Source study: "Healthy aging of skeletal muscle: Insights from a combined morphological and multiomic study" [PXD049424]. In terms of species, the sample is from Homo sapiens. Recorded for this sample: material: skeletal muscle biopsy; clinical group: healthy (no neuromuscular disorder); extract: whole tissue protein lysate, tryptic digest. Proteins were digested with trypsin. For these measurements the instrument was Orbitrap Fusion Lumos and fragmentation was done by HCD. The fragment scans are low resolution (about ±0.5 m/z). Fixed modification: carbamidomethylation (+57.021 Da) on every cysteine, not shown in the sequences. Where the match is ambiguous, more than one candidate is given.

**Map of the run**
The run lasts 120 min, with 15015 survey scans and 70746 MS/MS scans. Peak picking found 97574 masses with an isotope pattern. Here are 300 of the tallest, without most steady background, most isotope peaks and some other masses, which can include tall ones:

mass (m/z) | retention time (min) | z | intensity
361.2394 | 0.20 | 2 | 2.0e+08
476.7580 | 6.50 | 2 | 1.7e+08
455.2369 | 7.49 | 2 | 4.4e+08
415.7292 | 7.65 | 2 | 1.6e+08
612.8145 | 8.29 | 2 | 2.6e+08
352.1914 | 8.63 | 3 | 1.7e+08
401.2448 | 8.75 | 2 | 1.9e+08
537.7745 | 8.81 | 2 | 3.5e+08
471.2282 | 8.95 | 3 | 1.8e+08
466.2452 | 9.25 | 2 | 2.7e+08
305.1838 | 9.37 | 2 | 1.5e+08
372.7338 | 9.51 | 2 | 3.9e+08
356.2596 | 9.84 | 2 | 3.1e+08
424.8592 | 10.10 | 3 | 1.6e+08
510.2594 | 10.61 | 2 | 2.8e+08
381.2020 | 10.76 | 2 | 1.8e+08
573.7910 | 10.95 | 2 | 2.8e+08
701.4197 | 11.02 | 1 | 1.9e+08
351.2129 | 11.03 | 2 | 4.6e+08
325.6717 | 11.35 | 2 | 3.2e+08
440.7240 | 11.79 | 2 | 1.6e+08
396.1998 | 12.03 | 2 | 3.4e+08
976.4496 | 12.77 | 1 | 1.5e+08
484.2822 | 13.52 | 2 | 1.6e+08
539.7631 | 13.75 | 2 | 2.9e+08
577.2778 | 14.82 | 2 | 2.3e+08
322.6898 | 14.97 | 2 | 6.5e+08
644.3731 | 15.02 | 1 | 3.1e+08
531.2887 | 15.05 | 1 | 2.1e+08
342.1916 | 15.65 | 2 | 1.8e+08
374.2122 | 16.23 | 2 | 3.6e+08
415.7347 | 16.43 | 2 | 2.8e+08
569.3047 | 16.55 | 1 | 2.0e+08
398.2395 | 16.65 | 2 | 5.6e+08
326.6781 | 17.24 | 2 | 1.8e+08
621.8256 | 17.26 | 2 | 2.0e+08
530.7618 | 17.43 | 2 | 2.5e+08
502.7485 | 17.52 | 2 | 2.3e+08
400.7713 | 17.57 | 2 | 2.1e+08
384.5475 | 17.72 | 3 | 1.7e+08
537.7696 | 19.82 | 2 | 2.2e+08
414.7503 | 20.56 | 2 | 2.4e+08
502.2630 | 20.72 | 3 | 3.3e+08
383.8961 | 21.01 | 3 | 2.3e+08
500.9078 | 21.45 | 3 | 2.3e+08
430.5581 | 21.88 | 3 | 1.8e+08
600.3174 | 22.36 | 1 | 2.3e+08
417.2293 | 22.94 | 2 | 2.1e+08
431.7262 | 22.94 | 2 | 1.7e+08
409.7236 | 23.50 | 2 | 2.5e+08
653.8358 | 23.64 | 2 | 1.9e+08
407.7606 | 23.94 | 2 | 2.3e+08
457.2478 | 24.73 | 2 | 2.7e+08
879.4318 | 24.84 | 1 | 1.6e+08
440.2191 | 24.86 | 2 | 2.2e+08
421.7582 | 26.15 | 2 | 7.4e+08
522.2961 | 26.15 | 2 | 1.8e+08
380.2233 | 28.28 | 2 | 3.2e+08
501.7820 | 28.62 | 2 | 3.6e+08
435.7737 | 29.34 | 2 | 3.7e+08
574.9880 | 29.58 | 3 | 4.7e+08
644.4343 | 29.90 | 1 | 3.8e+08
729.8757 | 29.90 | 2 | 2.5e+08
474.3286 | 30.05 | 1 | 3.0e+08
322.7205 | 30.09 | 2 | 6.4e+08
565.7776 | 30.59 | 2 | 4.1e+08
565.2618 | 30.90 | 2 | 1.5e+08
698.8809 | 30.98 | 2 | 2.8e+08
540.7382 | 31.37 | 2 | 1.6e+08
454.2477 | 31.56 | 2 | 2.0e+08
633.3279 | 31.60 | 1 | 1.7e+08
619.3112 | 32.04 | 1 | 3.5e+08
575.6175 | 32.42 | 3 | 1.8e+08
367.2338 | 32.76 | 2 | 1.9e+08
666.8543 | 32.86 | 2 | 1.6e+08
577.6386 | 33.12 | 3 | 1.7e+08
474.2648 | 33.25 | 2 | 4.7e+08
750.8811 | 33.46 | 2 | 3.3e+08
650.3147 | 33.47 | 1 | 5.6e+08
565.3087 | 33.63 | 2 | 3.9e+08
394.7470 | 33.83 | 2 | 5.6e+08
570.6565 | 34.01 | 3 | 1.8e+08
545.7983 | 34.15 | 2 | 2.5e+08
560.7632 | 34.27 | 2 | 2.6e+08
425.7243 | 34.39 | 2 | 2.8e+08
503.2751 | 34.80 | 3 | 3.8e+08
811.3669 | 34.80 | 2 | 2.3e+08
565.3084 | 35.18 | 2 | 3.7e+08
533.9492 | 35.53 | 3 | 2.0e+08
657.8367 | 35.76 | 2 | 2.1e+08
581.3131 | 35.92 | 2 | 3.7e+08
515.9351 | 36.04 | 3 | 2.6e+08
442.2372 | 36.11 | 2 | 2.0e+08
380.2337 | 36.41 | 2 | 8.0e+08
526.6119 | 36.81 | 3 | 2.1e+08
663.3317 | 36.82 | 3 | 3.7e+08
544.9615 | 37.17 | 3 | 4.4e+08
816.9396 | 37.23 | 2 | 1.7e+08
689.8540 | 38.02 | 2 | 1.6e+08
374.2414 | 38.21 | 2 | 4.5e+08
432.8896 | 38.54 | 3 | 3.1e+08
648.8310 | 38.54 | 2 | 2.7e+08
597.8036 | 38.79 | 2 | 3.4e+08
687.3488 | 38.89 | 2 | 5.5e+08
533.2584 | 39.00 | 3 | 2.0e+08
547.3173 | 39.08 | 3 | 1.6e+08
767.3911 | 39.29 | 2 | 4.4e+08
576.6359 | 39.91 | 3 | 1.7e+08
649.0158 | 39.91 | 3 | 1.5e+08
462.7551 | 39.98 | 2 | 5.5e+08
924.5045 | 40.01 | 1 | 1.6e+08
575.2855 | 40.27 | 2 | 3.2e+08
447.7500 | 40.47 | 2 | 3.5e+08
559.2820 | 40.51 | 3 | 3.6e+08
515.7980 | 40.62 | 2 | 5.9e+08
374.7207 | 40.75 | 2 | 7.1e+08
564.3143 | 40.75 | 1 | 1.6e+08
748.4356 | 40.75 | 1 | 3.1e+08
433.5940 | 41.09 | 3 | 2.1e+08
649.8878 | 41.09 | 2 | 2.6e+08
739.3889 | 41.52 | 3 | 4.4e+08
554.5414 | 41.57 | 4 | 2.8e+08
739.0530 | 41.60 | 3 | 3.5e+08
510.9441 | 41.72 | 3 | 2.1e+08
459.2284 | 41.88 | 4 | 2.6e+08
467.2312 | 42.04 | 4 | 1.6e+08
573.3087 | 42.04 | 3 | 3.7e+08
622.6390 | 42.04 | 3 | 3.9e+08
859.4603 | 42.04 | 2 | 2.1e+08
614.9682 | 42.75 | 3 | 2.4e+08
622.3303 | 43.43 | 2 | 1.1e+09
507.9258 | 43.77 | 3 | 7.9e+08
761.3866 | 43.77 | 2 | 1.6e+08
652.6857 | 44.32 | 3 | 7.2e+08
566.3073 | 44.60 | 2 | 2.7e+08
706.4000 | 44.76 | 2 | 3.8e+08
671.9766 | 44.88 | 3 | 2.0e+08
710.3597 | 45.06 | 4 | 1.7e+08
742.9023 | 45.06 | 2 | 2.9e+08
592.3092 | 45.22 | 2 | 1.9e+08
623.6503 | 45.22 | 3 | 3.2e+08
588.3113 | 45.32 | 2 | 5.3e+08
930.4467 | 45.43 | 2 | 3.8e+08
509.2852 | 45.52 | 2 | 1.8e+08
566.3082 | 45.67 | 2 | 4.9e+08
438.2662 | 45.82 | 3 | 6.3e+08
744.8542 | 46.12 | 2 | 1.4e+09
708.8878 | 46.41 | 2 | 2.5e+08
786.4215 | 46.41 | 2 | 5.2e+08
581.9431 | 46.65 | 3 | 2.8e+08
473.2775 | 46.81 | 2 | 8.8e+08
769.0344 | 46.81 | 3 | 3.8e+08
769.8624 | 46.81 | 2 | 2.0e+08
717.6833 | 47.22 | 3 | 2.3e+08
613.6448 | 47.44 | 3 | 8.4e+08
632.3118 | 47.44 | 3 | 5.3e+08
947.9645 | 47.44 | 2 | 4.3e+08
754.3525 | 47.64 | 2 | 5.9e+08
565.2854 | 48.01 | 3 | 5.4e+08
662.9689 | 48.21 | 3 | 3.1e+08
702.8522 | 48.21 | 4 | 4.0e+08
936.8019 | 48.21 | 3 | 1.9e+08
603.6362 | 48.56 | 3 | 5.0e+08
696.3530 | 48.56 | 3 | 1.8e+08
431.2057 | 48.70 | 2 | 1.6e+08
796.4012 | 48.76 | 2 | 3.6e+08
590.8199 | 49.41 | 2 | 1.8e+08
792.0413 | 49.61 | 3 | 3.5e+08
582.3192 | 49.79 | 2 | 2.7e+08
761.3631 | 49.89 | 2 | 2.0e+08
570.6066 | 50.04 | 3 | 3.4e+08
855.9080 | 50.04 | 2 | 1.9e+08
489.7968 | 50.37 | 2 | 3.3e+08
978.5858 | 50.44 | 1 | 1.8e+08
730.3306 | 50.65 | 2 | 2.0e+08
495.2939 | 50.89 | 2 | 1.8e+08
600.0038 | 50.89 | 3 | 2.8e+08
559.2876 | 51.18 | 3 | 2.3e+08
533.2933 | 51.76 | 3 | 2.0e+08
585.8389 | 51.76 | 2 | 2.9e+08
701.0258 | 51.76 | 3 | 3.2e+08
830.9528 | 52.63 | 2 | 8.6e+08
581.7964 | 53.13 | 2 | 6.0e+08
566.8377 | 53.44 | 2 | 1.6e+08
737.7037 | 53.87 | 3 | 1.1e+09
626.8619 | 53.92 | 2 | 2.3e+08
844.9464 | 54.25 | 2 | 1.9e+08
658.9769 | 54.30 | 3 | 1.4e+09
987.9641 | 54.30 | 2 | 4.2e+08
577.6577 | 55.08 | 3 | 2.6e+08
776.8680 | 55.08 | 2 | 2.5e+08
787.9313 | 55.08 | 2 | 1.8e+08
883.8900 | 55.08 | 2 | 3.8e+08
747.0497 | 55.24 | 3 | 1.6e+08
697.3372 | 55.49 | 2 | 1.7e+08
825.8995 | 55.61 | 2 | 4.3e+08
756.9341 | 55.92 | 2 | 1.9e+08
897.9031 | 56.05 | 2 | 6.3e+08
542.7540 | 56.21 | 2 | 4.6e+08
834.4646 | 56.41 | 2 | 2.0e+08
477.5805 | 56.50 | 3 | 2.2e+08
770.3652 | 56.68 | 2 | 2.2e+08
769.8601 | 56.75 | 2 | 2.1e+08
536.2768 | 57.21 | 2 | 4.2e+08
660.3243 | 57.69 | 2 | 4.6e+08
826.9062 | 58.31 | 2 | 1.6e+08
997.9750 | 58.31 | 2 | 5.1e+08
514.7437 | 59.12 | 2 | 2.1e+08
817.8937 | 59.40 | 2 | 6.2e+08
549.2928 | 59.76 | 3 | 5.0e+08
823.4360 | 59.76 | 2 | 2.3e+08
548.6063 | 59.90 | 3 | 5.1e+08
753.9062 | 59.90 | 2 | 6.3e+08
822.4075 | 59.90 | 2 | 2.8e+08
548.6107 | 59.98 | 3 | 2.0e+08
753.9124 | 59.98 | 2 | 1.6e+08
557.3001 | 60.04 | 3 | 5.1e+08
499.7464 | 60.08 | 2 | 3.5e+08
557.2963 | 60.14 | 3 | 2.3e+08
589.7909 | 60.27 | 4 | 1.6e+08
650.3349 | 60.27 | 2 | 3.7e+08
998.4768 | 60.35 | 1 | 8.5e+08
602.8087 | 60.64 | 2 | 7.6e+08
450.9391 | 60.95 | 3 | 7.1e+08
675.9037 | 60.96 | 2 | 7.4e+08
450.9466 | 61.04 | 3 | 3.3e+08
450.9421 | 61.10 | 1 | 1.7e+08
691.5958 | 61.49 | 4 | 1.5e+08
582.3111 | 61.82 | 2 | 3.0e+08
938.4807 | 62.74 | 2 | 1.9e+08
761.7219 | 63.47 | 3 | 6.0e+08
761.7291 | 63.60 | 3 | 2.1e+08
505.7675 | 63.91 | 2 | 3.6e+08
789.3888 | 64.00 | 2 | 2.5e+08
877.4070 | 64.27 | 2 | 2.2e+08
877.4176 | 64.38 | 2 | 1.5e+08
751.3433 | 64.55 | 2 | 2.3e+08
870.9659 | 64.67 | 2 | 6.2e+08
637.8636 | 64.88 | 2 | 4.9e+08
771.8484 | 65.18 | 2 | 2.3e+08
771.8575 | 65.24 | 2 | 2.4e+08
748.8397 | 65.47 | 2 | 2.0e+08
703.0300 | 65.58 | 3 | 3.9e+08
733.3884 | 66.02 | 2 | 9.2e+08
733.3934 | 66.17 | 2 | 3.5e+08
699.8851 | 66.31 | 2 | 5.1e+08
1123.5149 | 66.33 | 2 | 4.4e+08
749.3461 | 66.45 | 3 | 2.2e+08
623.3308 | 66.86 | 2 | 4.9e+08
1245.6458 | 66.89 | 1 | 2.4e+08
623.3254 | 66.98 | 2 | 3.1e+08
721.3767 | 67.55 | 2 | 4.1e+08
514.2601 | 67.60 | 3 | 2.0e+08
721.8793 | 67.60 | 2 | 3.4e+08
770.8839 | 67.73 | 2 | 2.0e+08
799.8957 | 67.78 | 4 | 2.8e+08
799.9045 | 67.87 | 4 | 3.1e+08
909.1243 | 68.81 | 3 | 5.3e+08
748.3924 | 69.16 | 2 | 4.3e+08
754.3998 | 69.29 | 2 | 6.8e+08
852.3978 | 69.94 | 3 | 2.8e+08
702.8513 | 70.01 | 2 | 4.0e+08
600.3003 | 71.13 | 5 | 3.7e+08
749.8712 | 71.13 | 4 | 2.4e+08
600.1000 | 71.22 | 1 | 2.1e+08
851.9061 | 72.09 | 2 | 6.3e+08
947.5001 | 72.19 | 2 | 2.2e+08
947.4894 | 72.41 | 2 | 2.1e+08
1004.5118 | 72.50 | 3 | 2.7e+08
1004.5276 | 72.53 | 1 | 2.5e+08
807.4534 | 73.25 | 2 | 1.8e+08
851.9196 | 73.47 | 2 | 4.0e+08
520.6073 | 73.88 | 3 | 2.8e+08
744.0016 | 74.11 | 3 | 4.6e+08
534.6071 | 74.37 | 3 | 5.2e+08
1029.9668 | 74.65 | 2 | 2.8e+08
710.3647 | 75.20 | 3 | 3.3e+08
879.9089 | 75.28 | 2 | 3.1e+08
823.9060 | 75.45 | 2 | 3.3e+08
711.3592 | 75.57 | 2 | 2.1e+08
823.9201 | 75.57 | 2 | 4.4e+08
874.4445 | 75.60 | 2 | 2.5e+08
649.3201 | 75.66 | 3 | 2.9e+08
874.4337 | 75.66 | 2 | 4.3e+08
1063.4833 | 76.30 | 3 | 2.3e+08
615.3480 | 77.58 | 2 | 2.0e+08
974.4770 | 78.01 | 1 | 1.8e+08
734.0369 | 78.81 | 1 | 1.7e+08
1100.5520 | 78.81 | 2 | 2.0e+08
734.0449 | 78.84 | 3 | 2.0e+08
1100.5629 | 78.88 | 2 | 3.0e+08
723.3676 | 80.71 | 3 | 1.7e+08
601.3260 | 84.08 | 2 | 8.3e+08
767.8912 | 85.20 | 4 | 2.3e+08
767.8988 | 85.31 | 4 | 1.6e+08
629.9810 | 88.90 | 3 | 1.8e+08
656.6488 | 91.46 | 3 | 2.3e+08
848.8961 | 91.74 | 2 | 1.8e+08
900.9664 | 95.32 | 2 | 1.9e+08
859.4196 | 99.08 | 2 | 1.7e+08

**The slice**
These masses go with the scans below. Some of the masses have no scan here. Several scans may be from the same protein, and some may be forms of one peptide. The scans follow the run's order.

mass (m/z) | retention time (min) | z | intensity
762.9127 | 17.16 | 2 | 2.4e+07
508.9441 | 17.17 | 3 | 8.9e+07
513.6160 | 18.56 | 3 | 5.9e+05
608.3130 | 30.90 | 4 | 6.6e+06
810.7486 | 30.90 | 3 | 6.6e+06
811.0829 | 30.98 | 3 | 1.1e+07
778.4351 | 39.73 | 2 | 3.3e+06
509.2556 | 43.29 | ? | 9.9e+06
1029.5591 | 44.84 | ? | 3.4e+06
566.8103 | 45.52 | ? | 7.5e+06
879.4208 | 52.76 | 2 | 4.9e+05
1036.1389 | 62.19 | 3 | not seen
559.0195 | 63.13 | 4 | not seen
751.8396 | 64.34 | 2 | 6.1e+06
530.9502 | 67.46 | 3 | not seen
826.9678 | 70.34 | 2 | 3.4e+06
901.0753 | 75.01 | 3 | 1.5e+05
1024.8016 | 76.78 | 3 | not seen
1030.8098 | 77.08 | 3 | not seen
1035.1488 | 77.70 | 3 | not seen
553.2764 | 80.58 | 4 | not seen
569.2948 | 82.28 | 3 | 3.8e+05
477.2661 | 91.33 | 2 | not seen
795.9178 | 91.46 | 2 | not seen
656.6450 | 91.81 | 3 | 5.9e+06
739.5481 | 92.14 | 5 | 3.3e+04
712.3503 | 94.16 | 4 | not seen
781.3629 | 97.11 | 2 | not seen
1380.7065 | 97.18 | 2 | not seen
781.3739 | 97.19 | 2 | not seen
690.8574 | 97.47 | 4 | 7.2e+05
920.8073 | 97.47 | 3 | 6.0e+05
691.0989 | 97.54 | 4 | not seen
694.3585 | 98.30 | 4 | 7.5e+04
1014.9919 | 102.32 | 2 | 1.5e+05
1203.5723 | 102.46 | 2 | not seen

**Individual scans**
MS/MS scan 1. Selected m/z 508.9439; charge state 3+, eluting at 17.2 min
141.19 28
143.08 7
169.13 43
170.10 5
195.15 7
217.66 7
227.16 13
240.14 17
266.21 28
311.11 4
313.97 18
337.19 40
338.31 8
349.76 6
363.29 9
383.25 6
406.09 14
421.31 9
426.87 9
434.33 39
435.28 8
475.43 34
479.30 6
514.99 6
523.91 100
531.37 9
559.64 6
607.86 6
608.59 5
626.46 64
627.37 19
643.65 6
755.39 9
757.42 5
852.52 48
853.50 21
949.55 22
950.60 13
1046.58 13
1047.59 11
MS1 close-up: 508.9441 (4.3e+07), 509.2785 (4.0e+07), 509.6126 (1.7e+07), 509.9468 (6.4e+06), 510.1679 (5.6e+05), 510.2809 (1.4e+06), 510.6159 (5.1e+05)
Ion assignments: 143.08: b(2) | 227.16: y(2)-NH3 | 240.14: b(3) | 311.11: b(4) | 313.97: y(5)++ | 337.19: b(8)++ | 349.76: y(9)+++ | 383.25: y(3)-NH3 | 426.87: y(7)++ | 475.43: y(8)++ | 479.30: b(6) | 514.99: y(9)-H2O++ | 523.91: y(9)++ | 559.64: y(10)++ | 607.86: y(11)++ | 626.46: y(5) | 627.37: y(5) iso1 | 643.65: y(12)++ | 755.39: y(6) | 852.52: y(7) | 853.50: y(7) iso1 | 949.55: y(8) | 950.60: y(8) iso1 | 1046.58: y(9) | 1047.59: y(9) iso1
Candidate peptides: {"AAPAPAPPPEPERPK": "confident"}

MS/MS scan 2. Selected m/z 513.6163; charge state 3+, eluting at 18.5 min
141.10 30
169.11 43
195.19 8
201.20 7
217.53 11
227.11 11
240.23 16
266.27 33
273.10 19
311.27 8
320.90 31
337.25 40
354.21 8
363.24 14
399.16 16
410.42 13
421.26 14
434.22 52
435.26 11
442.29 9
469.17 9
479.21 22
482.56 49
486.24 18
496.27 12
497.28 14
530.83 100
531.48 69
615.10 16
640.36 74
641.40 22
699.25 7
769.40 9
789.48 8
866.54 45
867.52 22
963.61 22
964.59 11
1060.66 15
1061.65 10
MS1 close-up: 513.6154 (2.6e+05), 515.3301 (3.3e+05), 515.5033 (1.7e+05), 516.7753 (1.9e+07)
Against scan 1, the neutral mass is about 14.02 Da heavier. Recurring here: scan 1's b(3), b(4), b(6) and b(8)++. Moved by the same mass, divided by the ion's charge: scan 1's y(5) to 640.36, y(5)++ to 320.90, y(6) to 769.40, y(7) to 866.54, y(8) to 963.61.
Ion assignments: 227.11: y(2)-NH3 | 240.23: b(3) | 311.27: b(4) | 320.90: y(5)++ | 337.25: b(8)++ | 354.21: y(9)+++ | 410.42: y(11)+++ | 434.22: y(7)++ or y(12)+++ | 479.21: b(6) | 482.56: y(8)++ | 530.83: y(9)++ | 615.10: y(11)++ | 640.36: y(5) | 641.40: y(5) iso1 | 699.25: y(13)++ | 769.40: y(6) | 866.54: y(7) | 867.52: y(7) iso1 | 963.61: y(8) | 964.59: y(8) iso1 | 1060.66: y(9) | 1061.65: y(9) iso1
Candidate peptides: {"AAPAPAPPPEPER(+14.02)PK": "leaning", "AAPAPAPPPEPE(+14.02)RPK": "doubtful"}

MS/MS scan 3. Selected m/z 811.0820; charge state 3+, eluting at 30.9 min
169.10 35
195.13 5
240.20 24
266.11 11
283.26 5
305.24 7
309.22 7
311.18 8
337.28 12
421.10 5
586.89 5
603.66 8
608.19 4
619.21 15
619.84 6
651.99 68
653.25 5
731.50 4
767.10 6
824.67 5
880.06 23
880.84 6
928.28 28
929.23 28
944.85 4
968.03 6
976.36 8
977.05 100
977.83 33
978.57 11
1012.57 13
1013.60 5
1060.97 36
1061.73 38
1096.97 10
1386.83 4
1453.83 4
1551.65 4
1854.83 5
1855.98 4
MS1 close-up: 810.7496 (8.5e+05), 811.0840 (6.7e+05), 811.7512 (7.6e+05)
Ion assignments: no assignments
Candidate peptides: no peptide assigned

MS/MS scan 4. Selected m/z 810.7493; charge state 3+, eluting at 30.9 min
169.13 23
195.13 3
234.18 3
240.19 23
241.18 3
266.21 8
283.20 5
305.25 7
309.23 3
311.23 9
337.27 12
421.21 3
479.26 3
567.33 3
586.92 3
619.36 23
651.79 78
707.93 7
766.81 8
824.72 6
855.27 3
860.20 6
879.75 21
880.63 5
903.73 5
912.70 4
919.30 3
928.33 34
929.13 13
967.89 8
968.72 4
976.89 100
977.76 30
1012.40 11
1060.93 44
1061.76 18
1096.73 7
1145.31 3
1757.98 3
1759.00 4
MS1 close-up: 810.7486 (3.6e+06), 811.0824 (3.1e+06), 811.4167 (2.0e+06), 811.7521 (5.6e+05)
Relative to scan 1, the neutral mass is about 905.42 Da heavier. The peaks in common include that scan's b(3), b(4), b(6) and b(8)++. Moved by the same mass, divided by the ion's charge: scan 1's y(5)++ to 766.81 (y(13)++ here), y(7) to 1757.98 (y(15) here), y(7)++ to 879.75 (y(15)++ here), y(8)++ to 928.33 (y(16)++ here), y(9)++ to 976.89 (y(17)++ here).
Ion assignments: 234.18: y(2) | 240.19: b(3) | 283.20: a(4) | 305.25: y(3) | 311.23: b(4) | 337.27: b(8)++ | 479.26: b(6) | 567.33: y(5) | 586.92: y(15)+++ | 619.36: y(16)+++ | 651.79: y(17)+++ | 766.81: y(13)++ | 879.75: y(15)++ | 928.33: y(16)++ | 976.89: y(17)++ | 1012.40: y(18)++ | 1060.93: y(19)++ | 1757.98: y(15) | 1759.00: y(15) iso1
Candidate peptides: {"AAPAPAPPPEPERPKEVEFDASK": "fairly confident"}

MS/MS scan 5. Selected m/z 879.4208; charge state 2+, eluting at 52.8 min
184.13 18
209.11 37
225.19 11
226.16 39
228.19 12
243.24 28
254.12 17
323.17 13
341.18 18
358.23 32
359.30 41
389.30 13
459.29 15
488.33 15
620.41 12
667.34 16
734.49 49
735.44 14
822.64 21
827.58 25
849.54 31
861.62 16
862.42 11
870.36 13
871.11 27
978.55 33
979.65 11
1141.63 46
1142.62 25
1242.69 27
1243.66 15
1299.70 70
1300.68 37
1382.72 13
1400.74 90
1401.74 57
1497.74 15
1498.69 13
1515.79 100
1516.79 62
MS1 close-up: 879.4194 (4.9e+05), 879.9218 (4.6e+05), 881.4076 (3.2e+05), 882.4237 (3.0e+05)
Ion assignments: 225.19: b(2)-H2O | 226.16: b(2)-NH3 | 243.24: b(2) | 341.18: b(3)-NH3 | 358.23: b(3) | 359.30: y(3) | 459.29: b(4) | 488.33: y(4) | 734.49: y(6) | 735.44: y(6) iso1 | 822.64: y(14)++ | 849.54: y(7) | 870.36: precursor-H2O++ | 978.55: y(8) | 979.65: y(8) iso1 | 1141.63: y(9) | 1142.62: y(9) iso1 | 1242.69: y(10) | 1243.66: y(10) iso1 | 1299.70: y(11) | 1300.68: y(11) iso1 | 1382.72: y(12)-H2O or b(12)-NH3 | 1400.74: y(12) | 1401.74: y(12) iso1 | 1497.74: y(13)-H2O | 1515.79: y(13) | 1516.79: y(13) iso1
Candidate peptides: {"NKDTGTYEDFVEGLR(+14.02)": "tentative", "NKDTGTYEDFVE(+14.02)GLR": "doubtful"}

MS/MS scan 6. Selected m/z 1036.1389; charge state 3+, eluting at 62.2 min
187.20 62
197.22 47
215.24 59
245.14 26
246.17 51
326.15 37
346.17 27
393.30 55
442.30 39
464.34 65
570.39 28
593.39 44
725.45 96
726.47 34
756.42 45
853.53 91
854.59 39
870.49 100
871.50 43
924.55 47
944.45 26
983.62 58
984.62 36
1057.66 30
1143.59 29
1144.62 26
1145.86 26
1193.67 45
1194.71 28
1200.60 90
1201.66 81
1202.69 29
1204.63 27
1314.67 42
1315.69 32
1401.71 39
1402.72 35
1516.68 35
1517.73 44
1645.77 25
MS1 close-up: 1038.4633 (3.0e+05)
Ion assignments: 187.20: a(2) | 197.22: b(2)-H2O or y(3)++ | 215.24: b(2) | 246.17: y(2) | 393.30: y(3) | 464.34: y(4) | 570.39: b(5)-H2O | 593.39: y(5) | 756.42: y(6) | 870.49: y(7) | 871.50: y(7) iso1 | 944.45: b(8) or b(17)-H2O++ | 983.62: y(8) | 984.62: y(8) iso1 | 1057.66: b(9) | 1143.59: y(9) | 1144.62: y(9) iso1 | 1145.86: y(20)++ | 1200.60: y(10) | 1201.66: y(10) iso1 | 1204.63: b(10) | 1314.67: y(11) | 1315.69: y(11) iso1 | 1401.71: y(12) | 1402.72: y(12) iso1 | 1516.68: y(13) | 1645.77: y(14)
Candidate peptides: {"LTEDEVEKLM(+15.99)AGQEDSNGCINYEAFVK with an M+1 precursor": "leaning", "LTEDEVEKLM(+15.99)AGQEDSN(+0.98)GCINYEAFVK": "doubtful"}

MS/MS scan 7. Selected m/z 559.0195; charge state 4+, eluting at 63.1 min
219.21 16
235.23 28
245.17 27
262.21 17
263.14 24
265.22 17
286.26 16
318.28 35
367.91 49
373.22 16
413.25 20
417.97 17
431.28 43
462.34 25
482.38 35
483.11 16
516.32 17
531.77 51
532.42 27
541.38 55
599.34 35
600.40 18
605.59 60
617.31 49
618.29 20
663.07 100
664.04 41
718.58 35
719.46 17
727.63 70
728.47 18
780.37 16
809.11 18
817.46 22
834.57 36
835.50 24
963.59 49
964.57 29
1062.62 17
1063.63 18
Ion assignments: 245.17: y(2)-NH3 | 262.21: y(2) | 417.97: y(7)++ | 482.38: y(8)++ | 516.32: b(5) | 531.77: y(9)++ | 599.34: b(6)-H2O | 600.40: b(6)-H2O iso1 | 605.59: y(10)++ | 617.31: b(6) | 618.29: b(6) iso1 | 663.07: y(11)++ | 727.63: y(12)++ | 780.37: b(7) | 809.11: y(13)++ | 817.46: y(7)-NH3 | 834.57: y(7) | 835.50: y(7) iso1 | 963.59: y(8) | 964.57: y(8) iso1 | 1062.62: y(9)
Candidate peptides: {"NKDTGTYEDFVEGLRVFDK": "fairly confident"}

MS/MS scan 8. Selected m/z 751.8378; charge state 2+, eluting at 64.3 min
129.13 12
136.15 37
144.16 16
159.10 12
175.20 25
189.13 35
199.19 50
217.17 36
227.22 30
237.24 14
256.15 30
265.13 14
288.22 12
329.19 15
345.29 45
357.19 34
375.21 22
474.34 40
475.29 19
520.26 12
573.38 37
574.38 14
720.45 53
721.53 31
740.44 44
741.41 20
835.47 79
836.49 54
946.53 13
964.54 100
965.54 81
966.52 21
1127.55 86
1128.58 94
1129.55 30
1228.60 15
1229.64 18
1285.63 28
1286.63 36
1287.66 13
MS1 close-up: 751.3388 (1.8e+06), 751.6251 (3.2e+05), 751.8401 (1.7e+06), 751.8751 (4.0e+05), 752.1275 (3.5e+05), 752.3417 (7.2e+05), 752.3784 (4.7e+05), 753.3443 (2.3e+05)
Ion assignments: 136.15: imm(Y) | 175.20: y(1) | 189.13: a(2) | 199.19: b(2)-H2O | 217.17: b(2) | 256.15: b(3)-H2O | 288.22: y(2) | 345.29: y(3) | 357.19: b(4)-H2O | 375.21: b(4) | 474.34: y(4) | 520.26: b(5)-H2O | 573.38: y(5) | 574.38: y(5) iso1 | 720.45: y(6) | 721.53: y(6) iso1 | 835.47: y(7) | 836.49: y(7) iso1 | 946.53: y(8)-H2O | 964.54: y(8) | 1127.55: y(9) | 1228.60: y(10) | 1285.63: y(11)
Candidate peptides: {"DTGTYEDFVEGLR with an M+1 precursor": "fairly confident"}

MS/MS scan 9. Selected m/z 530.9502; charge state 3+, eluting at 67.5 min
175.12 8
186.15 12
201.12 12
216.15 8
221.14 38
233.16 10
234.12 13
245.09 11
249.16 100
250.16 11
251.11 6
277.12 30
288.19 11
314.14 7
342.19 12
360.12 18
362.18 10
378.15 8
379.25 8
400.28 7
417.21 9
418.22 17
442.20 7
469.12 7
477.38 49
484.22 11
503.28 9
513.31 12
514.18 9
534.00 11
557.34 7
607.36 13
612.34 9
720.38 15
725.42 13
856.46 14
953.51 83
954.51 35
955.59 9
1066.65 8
Ion assignments: 216.15: y(2)-H2O | 234.12: y(2) | 249.16: a(2) | 277.12: b(2) | 360.12: b(3)-H2O | 378.15: b(3) | 477.38: y(8)++ | 484.22: y(4) | 534.00: y(9)++ | 607.36: y(10)++ | 612.34: y(5) | 725.42: y(6) | 856.46: y(7) | 953.51: y(8) | 954.51: y(8) iso1 | 1066.65: y(9)
Candidate peptides: {"FETFLPMLQHISK": "confident"}

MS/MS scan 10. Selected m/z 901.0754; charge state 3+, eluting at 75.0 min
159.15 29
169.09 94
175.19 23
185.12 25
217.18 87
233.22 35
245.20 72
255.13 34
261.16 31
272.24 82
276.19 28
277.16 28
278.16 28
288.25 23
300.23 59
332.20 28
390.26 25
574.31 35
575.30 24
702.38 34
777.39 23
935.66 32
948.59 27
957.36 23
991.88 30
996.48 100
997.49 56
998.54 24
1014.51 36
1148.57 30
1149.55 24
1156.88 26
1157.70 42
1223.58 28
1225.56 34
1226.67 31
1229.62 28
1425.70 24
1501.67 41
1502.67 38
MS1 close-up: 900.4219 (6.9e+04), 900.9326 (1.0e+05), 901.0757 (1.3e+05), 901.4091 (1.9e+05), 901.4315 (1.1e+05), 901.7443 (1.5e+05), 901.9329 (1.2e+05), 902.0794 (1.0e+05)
Ion assignments: 175.19: y(2)-H2O | 217.18: a(2) | 245.20: b(2) | 288.25: a(3) | 574.31: y(5) | 702.38: y(6) | 777.39: b(14)++ or y(20)+++ | 935.66: y(16)++ | 948.59: y(8) | 991.88: b(18)-H2O++ or b(18)-NH3++ | 1148.57: y(10) | 1149.55: y(10) iso1 | 1425.70: y(12)
Candidate peptides: {"LMAGQEDSNGCINYEAFVKHIMSS": "fairly confident"}

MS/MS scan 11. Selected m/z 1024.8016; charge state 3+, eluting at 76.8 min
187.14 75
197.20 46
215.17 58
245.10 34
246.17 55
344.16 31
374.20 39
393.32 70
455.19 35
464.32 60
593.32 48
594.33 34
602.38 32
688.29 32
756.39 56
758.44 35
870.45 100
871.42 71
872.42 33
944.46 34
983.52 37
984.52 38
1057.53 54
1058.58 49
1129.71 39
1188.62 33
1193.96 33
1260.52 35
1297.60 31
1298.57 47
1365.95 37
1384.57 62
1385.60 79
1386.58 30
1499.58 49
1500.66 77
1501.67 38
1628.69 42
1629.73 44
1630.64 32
Ion assignments: no assignments
Candidate peptides: unidentified

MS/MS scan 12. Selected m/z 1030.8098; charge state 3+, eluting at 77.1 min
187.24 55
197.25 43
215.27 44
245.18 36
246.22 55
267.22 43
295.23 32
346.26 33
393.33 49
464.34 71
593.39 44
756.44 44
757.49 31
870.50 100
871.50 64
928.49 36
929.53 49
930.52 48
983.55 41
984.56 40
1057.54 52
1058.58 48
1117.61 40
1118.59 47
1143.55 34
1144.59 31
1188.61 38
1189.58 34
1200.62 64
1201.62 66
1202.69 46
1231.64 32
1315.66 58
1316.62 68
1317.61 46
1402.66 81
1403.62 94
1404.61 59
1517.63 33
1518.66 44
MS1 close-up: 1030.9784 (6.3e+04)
Ion assignments: 187.24: a(2) | 197.25: y(3)++ or b(2)-H2O | 215.27: b(2) | 246.22: y(2) | 393.33: y(3) | 464.34: y(4) | 593.39: y(5) | 756.44: y(6) | 870.50: y(7) | 871.50: y(7) iso1 | 983.55: y(8) | 1057.54: b(9) | 1143.55: y(9) | 1144.59: y(9) iso1 | 1188.61: b(10) | 1189.58: b(10) iso1 | 1200.62: y(10) | 1315.66: y(11) | 1316.62: y(23)++ or b(12) | 1402.66: y(12) | 1517.63: y(13)
Candidate peptides: {"LTEDEVEKLMAGQEDSN(+0.98)GCINYEAFVK": "leaning", "LTEDEVEKLMAGQEDSNGCIN(+0.98)YEAFVK": "doubtful"}

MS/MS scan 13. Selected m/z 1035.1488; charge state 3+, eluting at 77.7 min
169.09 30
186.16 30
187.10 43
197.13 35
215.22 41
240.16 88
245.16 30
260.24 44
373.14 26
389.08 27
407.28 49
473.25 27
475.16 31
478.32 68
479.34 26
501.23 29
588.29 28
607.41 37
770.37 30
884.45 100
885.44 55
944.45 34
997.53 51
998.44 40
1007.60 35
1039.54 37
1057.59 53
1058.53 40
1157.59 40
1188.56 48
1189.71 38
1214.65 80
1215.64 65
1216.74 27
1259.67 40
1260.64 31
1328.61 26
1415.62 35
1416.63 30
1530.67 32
Ion assignments: no assignments
Candidate peptides: no confident match

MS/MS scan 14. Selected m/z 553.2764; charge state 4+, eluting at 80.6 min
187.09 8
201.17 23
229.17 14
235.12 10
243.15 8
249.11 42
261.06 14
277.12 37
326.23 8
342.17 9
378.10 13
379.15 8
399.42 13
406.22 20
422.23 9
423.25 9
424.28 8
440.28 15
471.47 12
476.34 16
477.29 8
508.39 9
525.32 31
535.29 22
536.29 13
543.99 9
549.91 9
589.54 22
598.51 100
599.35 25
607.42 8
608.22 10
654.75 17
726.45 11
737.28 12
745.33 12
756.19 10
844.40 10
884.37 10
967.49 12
Ion assignments: 235.12: a(2) | 243.15: y(2)-H2O | 261.06: y(2) | 378.10: b(3) | 399.42: y(10)+++ | 476.34: y(4) | 525.32: b(4) | 549.91: y(9)++ | 589.54: y(5) or y(10)-H2O++ | 598.51: y(10)++ | 726.45: y(6) | 737.28: b(6)-H2O | 884.37: b(7)-H2O | 967.49: y(8)
Candidate peptides: {"MMDFETFLPMLQHISKNK": "confident"}

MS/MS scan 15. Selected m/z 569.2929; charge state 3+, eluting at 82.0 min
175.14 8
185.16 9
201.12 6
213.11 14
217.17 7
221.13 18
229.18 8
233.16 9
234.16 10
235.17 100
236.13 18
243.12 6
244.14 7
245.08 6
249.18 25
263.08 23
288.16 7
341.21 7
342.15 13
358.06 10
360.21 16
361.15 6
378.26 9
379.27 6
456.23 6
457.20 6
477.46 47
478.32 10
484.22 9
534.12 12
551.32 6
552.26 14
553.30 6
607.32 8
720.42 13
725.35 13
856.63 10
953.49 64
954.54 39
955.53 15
Relative to scan 9, this peptide measures about 115.03 Da heavier. The peaks in common include that scan's y(2), y(4), y(8), y(8)++, y(9)++ and y(10)++.
Ion assignments: 217.17: y(2)-NH3 | 234.16: y(2) | 235.17: a(2) | 263.08: b(2) | 477.46: y(8)++ | 484.22: y(4) | 534.12: y(9)++ | 607.32: y(10)++ | 725.35: y(6) or a(6) | 953.49: y(8) | 954.54: y(8) iso1
Candidate peptides: {"DFETFLPMLQHISK": "confident"}

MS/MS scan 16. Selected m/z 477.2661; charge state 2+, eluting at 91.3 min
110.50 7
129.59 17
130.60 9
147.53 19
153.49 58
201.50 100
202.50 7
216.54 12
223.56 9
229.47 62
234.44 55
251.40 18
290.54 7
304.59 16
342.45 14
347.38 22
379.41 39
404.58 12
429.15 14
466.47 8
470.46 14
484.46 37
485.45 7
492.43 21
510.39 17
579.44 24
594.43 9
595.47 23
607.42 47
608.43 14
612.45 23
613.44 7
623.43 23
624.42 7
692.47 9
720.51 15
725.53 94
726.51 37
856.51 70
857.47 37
Compared with scan 9, the neutral mass is about 637.31 Da lighter. Shared peaks include that scan's y(2), y(4), y(5), y(6) and y(7).
Ion assignments: 234.44: y(2) | 342.45: b(3) | 347.38: y(3) | 404.58: b(7)++ | 429.15: y(7)++ | 466.47: y(4)-H2O | 470.46: b(4) | 484.46: y(4) | 485.45: y(4) iso1 | 579.44: a(5) | 594.43: y(5)-H2O | 595.47: y(5)-NH3 | 607.42: b(5) | 608.43: b(5) iso1 | 612.45: y(5) | 613.44: y(5) iso1 | 692.47: a(6) | 720.51: b(6) | 725.53: y(6) | 726.51: y(6) iso1 | 856.51: y(7) | 857.47: y(7) iso1
Candidate peptides: {"PMLQHISK": "confident"}

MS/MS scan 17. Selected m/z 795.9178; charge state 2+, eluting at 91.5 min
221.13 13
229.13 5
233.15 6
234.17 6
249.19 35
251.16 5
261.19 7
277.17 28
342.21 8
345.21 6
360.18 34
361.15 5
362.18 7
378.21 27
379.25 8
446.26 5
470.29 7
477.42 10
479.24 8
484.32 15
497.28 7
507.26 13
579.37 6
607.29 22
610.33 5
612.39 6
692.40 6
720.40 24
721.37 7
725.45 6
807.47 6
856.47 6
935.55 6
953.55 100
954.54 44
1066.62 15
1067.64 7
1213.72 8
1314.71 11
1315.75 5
Same neutral mass as scan 9, in a different charge state, but 24 min later. Recurring here: scan 9's y(4), y(5), y(6), y(7), y(8), y(8)++, y(9) and y(10)++.
Ion assignments: 234.17: y(2) | 249.19: a(2) | 277.17: b(2) | 360.18: b(3)-H2O | 378.21: b(3) | 379.25: b(3) iso1 | 477.42: y(8)++ | 484.32: y(4) | 497.28: a(4) | 507.26: b(4)-H2O | 607.29: y(10)++ | 610.33: a(5) | 612.39: y(5) | 725.45: y(6) | 856.47: y(7) | 935.55: y(8)-H2O | 953.55: y(8) | 954.54: y(8) iso1 | 1066.62: y(9) | 1067.64: y(9) iso1 | 1213.72: y(10) | 1314.71: y(11) | 1315.75: y(11) iso1
Candidate peptides: {"FETFLPMLQHISK": "confident"}

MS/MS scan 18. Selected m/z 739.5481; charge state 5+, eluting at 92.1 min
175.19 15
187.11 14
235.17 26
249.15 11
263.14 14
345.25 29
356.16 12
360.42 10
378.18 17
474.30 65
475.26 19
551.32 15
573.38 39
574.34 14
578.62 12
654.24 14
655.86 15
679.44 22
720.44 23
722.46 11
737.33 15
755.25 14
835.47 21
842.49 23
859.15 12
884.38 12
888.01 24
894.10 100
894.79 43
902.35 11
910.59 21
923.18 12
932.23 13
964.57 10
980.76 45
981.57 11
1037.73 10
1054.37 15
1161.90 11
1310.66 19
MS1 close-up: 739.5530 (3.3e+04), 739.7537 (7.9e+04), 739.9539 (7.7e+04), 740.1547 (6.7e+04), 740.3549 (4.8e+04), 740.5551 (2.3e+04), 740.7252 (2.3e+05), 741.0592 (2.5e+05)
Ion assignments: 175.19: y(1) | 235.17: a(2) | 263.14: b(2) | 345.25: y(3) | 378.18: b(3) | 474.30: y(4) | 475.26: y(4) iso1 | 573.38: y(5) | 574.34: y(5) iso1 | 654.24: b(5) | 720.44: y(6) | 737.33: b(6)-H2O | 755.25: b(6) | 835.47: y(7) | 884.38: b(7)-H2O | 894.10: y(23)+++ | 902.35: b(7) | 964.57: y(8) | 980.76: y(17)++ or y(25)+++
Candidate peptides: {"MMDFETFLPMLQHISKN(+0.98)KDTGTYEDFVEGLR": "tentative", "MMDFETFLPMLQ(+0.98)HISKNKDTGTYEDFVEGLR": "doubtful", "MMDFETFLPMLQHISKNKDTGTYEDFVEGLR with an M+1 precursor": "doubtful"}

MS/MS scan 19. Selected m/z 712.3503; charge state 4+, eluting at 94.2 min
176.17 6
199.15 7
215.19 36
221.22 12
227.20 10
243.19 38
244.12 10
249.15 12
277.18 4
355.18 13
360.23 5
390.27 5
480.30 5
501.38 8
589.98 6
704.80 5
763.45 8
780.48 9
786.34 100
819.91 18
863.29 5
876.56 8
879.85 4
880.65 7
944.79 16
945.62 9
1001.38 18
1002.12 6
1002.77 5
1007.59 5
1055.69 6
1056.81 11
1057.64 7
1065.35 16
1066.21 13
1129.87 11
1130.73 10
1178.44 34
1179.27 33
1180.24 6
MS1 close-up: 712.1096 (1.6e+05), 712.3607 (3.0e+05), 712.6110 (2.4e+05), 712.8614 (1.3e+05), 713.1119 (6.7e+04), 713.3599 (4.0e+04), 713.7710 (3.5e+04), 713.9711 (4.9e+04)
Ion assignments: 215.19: a(2) | 227.20: y(2)-NH3 | 243.19: b(2) | 390.27: b(3) | 480.30: b(8)++ | 501.38: y(4) | 763.45: y(6) | 780.48: y(19)-H2O+++ or y(19)-NH3+++ | 786.34: y(19)+++ | 819.91: y(20)+++ | 876.56: y(7) | 879.85: y(14)++ | 944.79: y(15)++ | 1001.38: y(16)++ | 1007.59: y(8) | 1056.81: y(17)-H2O++ | 1065.35: y(17)++ | 1129.87: y(18)++ | 1178.44: y(19)++
Candidate peptides: {"IEFTPEQ(+0.98)IEEFKEAFMLFDRTPK": "doubtful"}

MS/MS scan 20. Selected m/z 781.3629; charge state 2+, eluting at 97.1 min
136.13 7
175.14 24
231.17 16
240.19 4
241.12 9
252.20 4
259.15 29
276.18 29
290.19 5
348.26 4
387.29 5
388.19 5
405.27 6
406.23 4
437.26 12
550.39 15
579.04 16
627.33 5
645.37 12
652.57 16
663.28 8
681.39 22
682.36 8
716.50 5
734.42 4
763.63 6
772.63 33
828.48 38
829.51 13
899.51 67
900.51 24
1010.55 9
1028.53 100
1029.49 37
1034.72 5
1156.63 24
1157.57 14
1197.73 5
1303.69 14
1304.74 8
Ion assignments: 175.14: y(1) | 231.17: a(2) | 241.12: b(2)-H2O | 259.15: b(2) | 290.19: y(2) | 388.19: b(3)-H2O | 437.26: y(3) | 550.39: y(4) | 579.04: y(9)++ | 645.37: b(5)-H2O | 652.57: y(10)++ | 681.39: y(5) | 682.36: y(5) iso1 | 716.50: b(6)-H2O | 734.42: b(6) | 772.63: precursor-H2O++ | 828.48: y(6) | 829.51: y(6) iso1 | 899.51: y(7) | 900.51: y(7) iso1 | 1010.55: y(8)-H2O | 1028.53: y(8) | 1029.49: y(8) iso1 | 1156.63: y(9) | 1157.57: y(9) iso1 | 1303.69: y(10) | 1304.74: y(10) iso1
Candidate peptides: {"EEFKEAFMLFDR": "fairly confident"}

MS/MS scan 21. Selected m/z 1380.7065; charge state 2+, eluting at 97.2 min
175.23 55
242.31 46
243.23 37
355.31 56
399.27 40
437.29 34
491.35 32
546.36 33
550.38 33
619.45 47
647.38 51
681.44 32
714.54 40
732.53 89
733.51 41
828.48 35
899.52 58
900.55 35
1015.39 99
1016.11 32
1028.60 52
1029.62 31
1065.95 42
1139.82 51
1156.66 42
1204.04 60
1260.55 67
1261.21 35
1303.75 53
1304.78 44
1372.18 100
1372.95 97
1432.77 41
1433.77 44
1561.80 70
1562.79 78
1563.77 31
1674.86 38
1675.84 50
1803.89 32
Compared with scan 20, this peptide measures about 1198.69 Da heavier. The peaks in common include that scan's y(3), y(4), y(5), y(6), y(7), y(8), y(9) and y(10).
Ion assignments: 175.23: y(1) | 242.31: b(2) | 355.31: b(3) | 437.29: y(3) | 550.38: y(4) | 681.44: y(5) | 714.54: b(6)-H2O | 732.53: b(6) | 733.51: b(6) iso1 | 828.48: y(6) | 899.52: y(7) | 900.55: y(7) iso1 | 1015.39: y(16)++ | 1028.60: y(8) | 1029.62: y(8) iso1 | 1156.66: y(9) | 1303.75: y(10) | 1304.78: y(10) iso1 | 1432.77: y(11) | 1433.77: y(11) iso1 | 1561.80: y(12) | 1562.79: y(12) iso1 | 1674.86: y(13)
Candidate peptides: {"IKIEFTPEQIEEFKEAFMLFDR": "confident"}

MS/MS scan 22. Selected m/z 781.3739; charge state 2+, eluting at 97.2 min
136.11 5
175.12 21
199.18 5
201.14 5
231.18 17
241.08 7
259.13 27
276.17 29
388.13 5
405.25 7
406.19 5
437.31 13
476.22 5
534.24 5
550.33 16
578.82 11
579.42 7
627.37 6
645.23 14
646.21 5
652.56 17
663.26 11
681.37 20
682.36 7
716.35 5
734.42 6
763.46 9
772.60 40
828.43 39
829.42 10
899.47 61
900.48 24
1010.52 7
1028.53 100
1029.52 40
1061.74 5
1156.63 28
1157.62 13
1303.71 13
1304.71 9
Same precursor as scan 20 and at about the same time. Shared peaks include scan 20's y(5), y(6), y(7), y(8), y(9), y(9)++, y(10) and y(10)++.
Ion assignments: 175.12: y(1) | 231.18: a(2) | 241.08: b(2)-H2O | 259.13: b(2) | 388.13: b(3)-H2O | 437.31: y(3) | 534.24: b(4) | 550.33: y(4) | 578.82: y(9)++ | 645.23: b(5)-H2O | 652.56: y(10)++ | 663.26: b(5) | 681.37: y(5) | 682.36: y(5) iso1 | 716.35: b(6)-H2O | 734.42: b(6) | 772.60: precursor-H2O++ | 828.43: y(6) | 829.42: y(6) iso1 | 899.47: y(7) | 900.48: y(7) iso1 | 1010.52: y(8)-H2O | 1028.53: y(8) | 1029.52: y(8) iso1 | 1156.63: y(9) | 1157.62: y(9) iso1 | 1303.71: y(10) | 1304.71: y(10) iso1
Candidate peptides: {"EEFKEAFMLFDR": "confident"}

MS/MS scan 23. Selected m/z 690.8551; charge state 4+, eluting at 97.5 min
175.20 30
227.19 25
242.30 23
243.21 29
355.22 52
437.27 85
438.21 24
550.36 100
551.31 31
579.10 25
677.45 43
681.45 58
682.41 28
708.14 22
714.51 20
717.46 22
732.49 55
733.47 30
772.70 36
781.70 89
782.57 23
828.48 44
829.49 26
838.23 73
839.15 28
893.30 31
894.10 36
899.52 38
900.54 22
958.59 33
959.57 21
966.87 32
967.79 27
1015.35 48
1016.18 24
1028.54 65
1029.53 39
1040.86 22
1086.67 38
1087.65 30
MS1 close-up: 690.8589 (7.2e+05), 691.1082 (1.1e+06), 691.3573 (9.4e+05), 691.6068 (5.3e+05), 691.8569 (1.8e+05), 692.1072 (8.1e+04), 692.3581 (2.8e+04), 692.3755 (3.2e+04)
The same neutral mass as scan 21, in a different charge state and at about the same time. Shared peaks include scan 21's y(1), y(3), y(4), y(5), y(6), y(7), y(8) and y(16)++.
Ion assignments: 175.20: y(1) | 242.30: b(2) | 355.22: b(3) | 437.27: y(3) | 438.21: y(3) iso1 | 550.36: y(4) | 551.31: y(4) iso1 | 579.10: y(9)++ | 677.45: y(16)+++ | 681.45: y(5) | 682.41: y(5) iso1 | 708.14: y(11)-H2O++ | 714.51: b(6)-H2O | 732.49: b(6) | 733.47: b(6) iso1 | 781.70: y(12)++ | 828.48: y(6) | 838.23: y(13)++ | 899.52: y(7) | 900.54: y(7) iso1 | 958.59: b(8) | 959.57: b(8) iso1 | 966.87: y(15)++ or b(16)++ | 1015.35: y(16)++ | 1028.54: y(8) | 1029.53: y(8) iso1 | 1040.86: b(17)++ | 1086.67: b(9) | 1087.65: b(9) iso1
Candidate peptides: {"IKIEFTPEQIEEFKEAFMLFDR": "confident"}

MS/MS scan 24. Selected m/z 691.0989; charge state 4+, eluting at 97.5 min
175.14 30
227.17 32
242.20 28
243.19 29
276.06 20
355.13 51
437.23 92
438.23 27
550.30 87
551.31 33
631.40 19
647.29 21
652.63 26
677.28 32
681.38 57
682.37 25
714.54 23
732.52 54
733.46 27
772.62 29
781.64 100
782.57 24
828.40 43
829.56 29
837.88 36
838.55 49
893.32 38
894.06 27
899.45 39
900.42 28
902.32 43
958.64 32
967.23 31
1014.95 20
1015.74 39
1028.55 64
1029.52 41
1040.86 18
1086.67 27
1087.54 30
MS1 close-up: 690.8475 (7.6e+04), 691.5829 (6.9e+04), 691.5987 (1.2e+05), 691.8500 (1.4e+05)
Against scan 21, this peptide measures about 0.97 Da heavier. Recurring here: scan 21's y(1), y(3), y(4), y(5), y(6), y(7), y(8) and y(16)++.
Ion assignments: 175.14: y(1) | 242.20: b(2) | 437.23: y(3) | 438.23: y(3) iso1 | 550.30: y(4) | 551.31: y(4) iso1 | 631.40: b(5) | 652.63: y(10)++ | 681.38: y(5) | 682.37: y(5) iso1 | 732.52: b(6) | 733.46: b(6) iso1 | 772.62: y(12)-H2O++ | 781.64: y(12)++ | 828.40: y(6) | 837.88: y(13)++ | 899.45: y(7) | 900.42: y(7) iso1 | 902.32: y(14)++ | 967.23: y(15)++ | 1015.74: y(16)++ | 1028.55: y(8) | 1029.52: y(8) iso1 | 1040.86: b(17)++ | 1087.54: b(9)
Candidate peptides: {"IKIEFTPEQ(+0.98)IEEFKEAFMLFDR": "fairly confident"}

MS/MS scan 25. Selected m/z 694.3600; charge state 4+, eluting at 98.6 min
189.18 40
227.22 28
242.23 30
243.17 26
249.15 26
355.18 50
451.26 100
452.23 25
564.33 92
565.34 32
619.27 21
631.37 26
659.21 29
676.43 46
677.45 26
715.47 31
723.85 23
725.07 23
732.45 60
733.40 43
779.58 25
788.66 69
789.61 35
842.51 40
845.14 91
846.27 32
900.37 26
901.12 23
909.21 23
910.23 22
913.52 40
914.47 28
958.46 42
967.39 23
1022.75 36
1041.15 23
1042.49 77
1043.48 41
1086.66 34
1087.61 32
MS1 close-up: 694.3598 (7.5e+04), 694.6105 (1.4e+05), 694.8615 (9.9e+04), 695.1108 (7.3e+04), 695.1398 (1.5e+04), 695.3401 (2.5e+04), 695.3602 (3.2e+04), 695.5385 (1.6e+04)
Relative to scan 21, this peptide measures about 14.01 Da heavier. The peaks in common include scan 21's b(2), b(3) and b(6). Shifted by that mass: that scan's y(1) to 189.18, y(3) to 451.26, y(4) to 564.33, y(6) to 842.51, y(7) to 913.52.
Ion assignments: 189.18: y(1) | 242.23: b(2) | 355.18: b(3) | 451.26: y(3) | 452.23: y(3) iso1 | 564.33: y(4) | 565.34: y(4) iso1 | 631.37: b(5) | 723.85: y(11)++ | 732.45: b(6) | 779.58: y(12)-H2O++ | 788.66: y(12)++ | 842.51: y(6) | 845.14: y(13)++ | 909.21: y(14)++ | 913.52: y(7) | 914.47: y(7) iso1 | 958.46: b(8) | 967.39: b(16)++ | 1042.49: y(8) | 1043.48: y(8) iso1 | 1086.66: b(9)
Candidate peptides: {"IKIEFTPEQIEEFKEAFMLFDR(+14.02)": "leaning", "IKIEFTPEQIEEFKEAFMLFD(+14.02)R": "doubtful"}

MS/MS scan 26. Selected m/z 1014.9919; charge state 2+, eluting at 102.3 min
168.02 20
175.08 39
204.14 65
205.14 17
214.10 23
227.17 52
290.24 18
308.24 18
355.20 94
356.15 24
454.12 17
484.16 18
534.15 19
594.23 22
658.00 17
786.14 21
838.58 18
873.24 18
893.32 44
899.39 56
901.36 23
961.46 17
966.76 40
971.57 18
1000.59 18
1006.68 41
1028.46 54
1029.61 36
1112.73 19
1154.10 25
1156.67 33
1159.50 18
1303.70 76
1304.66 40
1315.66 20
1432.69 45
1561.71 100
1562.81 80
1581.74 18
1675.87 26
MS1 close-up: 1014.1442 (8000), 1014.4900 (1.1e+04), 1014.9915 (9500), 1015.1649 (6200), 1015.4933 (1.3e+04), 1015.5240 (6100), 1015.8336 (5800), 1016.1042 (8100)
Against scan 22, the neutral mass is about 467.24 Da heavier. The peaks in common include scan 22's y(1), y(7), y(8), y(9) and y(10).
Ion assignments: 175.08: y(1) | 227.17: b(2) | 290.24: y(2) | 355.20: b(3) | 356.15: b(3) iso1 | 873.24: b(7) | 899.39: y(7) | 966.76: y(15)++ | 1028.46: y(8) | 1029.61: y(8) iso1 | 1156.67: y(9) | 1303.70: y(10) | 1304.66: y(10) iso1 | 1432.69: y(11) | 1561.71: y(12) | 1562.81: y(12) iso1
Candidate peptides: {"PEQIEEFKEAFMLFDR": "confident"}

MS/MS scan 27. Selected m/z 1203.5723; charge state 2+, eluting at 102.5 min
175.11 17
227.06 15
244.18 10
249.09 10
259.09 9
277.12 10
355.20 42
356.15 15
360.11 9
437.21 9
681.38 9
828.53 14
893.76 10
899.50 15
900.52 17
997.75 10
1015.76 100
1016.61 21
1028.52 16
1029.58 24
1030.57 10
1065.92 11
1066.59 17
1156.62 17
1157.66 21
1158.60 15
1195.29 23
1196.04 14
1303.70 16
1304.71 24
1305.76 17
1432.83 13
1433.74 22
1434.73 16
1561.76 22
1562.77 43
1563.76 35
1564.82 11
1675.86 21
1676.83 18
Against scan 23, this peptide measures about 354.26 Da lighter. Shared peaks include that scan's y(1), y(3), y(5), y(6), y(7) and y(8).
Ion assignments: 175.11: y(1) | 249.09: a(2) | 259.09: b(2)-H2O | 277.12: b(2) | 360.11: b(3)-H2O | 437.21: y(3) | 681.38: y(5) | 828.53: y(6) | 899.50: y(7) | 1028.52: y(8) | 1156.62: y(9) | 1303.70: y(10) | 1432.83: y(11) | 1561.76: y(12)
Candidate peptides: {"EFTPEQIEEFKEAFMLFDR": "confident"}

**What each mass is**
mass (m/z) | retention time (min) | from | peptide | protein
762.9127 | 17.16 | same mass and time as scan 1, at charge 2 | AAPAPAPPPEPERPK | MYL3
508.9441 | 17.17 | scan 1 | AAPAPAPPPEPERPK | MYL3
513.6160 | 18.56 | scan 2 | AAPAPAPPPEPER(+14.02)PK (site uncertain) | MYL3
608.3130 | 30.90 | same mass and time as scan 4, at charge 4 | AAPAPAPPPEPERPKEVEFDASK | MYL3
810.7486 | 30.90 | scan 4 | AAPAPAPPPEPERPKEVEFDASK | MYL3
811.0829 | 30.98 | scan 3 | no label | -
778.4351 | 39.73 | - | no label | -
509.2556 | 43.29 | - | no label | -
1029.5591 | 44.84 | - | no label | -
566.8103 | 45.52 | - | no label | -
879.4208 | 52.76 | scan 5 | NKDTGTYEDFVEGLR(+14.02) (site uncertain) | MYL3
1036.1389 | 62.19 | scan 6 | LTEDEVEKLM(+15.99)AGQEDSNGCINYEAFVK with an M+1 precursor (modification uncertain) | MYL3
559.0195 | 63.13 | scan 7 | NKDTGTYEDFVEGLRVFDK | MYL3
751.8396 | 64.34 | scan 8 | DTGTYEDFVEGLR with an M+1 precursor | MYL3
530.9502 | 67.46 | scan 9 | FETFLPMLQHISK | MYL3
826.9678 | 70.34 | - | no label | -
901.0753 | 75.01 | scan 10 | LMAGQEDSNGCINYEAFVKHIMSS | MYL3
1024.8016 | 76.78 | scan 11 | no label | -
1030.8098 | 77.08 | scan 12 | LTEDEVEKLMAGQEDSN(+0.98)GCINYEAFVK (site uncertain) | MYL3
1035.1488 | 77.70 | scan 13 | no label | -
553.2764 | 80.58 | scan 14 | MMDFETFLPMLQHISKNK | MYL3
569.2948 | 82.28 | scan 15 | DFETFLPMLQHISK | MYL3
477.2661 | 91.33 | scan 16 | PMLQHISK | MYL3
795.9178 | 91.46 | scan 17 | FETFLPMLQHISK | MYL3
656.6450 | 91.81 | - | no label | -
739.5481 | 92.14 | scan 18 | MMDFETFLPMLQHISKN(+0.98)KDTGTYEDFVEGLR (modification uncertain) | MYL3
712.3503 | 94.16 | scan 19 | IEFTPEQ(+0.98)IEEFKEAFMLFDRTPK (only a guess) | MYL3, if the peptide is right
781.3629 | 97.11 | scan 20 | EEFKEAFMLFDR | MYL3
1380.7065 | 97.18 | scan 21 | IKIEFTPEQIEEFKEAFMLFDR | MYL3
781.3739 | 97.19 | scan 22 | EEFKEAFMLFDR | MYL3
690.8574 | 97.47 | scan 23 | IKIEFTPEQIEEFKEAFMLFDR | MYL3
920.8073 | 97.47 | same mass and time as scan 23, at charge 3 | IKIEFTPEQIEEFKEAFMLFDR | MYL3
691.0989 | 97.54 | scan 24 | IKIEFTPEQ(+0.98)IEEFKEAFMLFDR | MYL3
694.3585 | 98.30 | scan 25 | IKIEFTPEQIEEFKEAFMLFDR(+14.02) (site uncertain) | MYL3
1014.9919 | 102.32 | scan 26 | PEQIEEFKEAFMLFDR | MYL3
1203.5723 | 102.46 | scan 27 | EFTPEQIEEFKEAFMLFDR | MYL3

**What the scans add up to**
- Scans 1, 2, 4, 5, 6, 7, 8, 9, 10, 12, 14, 15, 16, 17, 18, 20, 21, 22, 23, 24, 25, 26 and 27: 16 peptides of Myosin light chain 3 (MYL3, P08590). These scans cover residues 19-63, 108-142 and 164-195 of its 195 residues. Scan 19 may belong here too.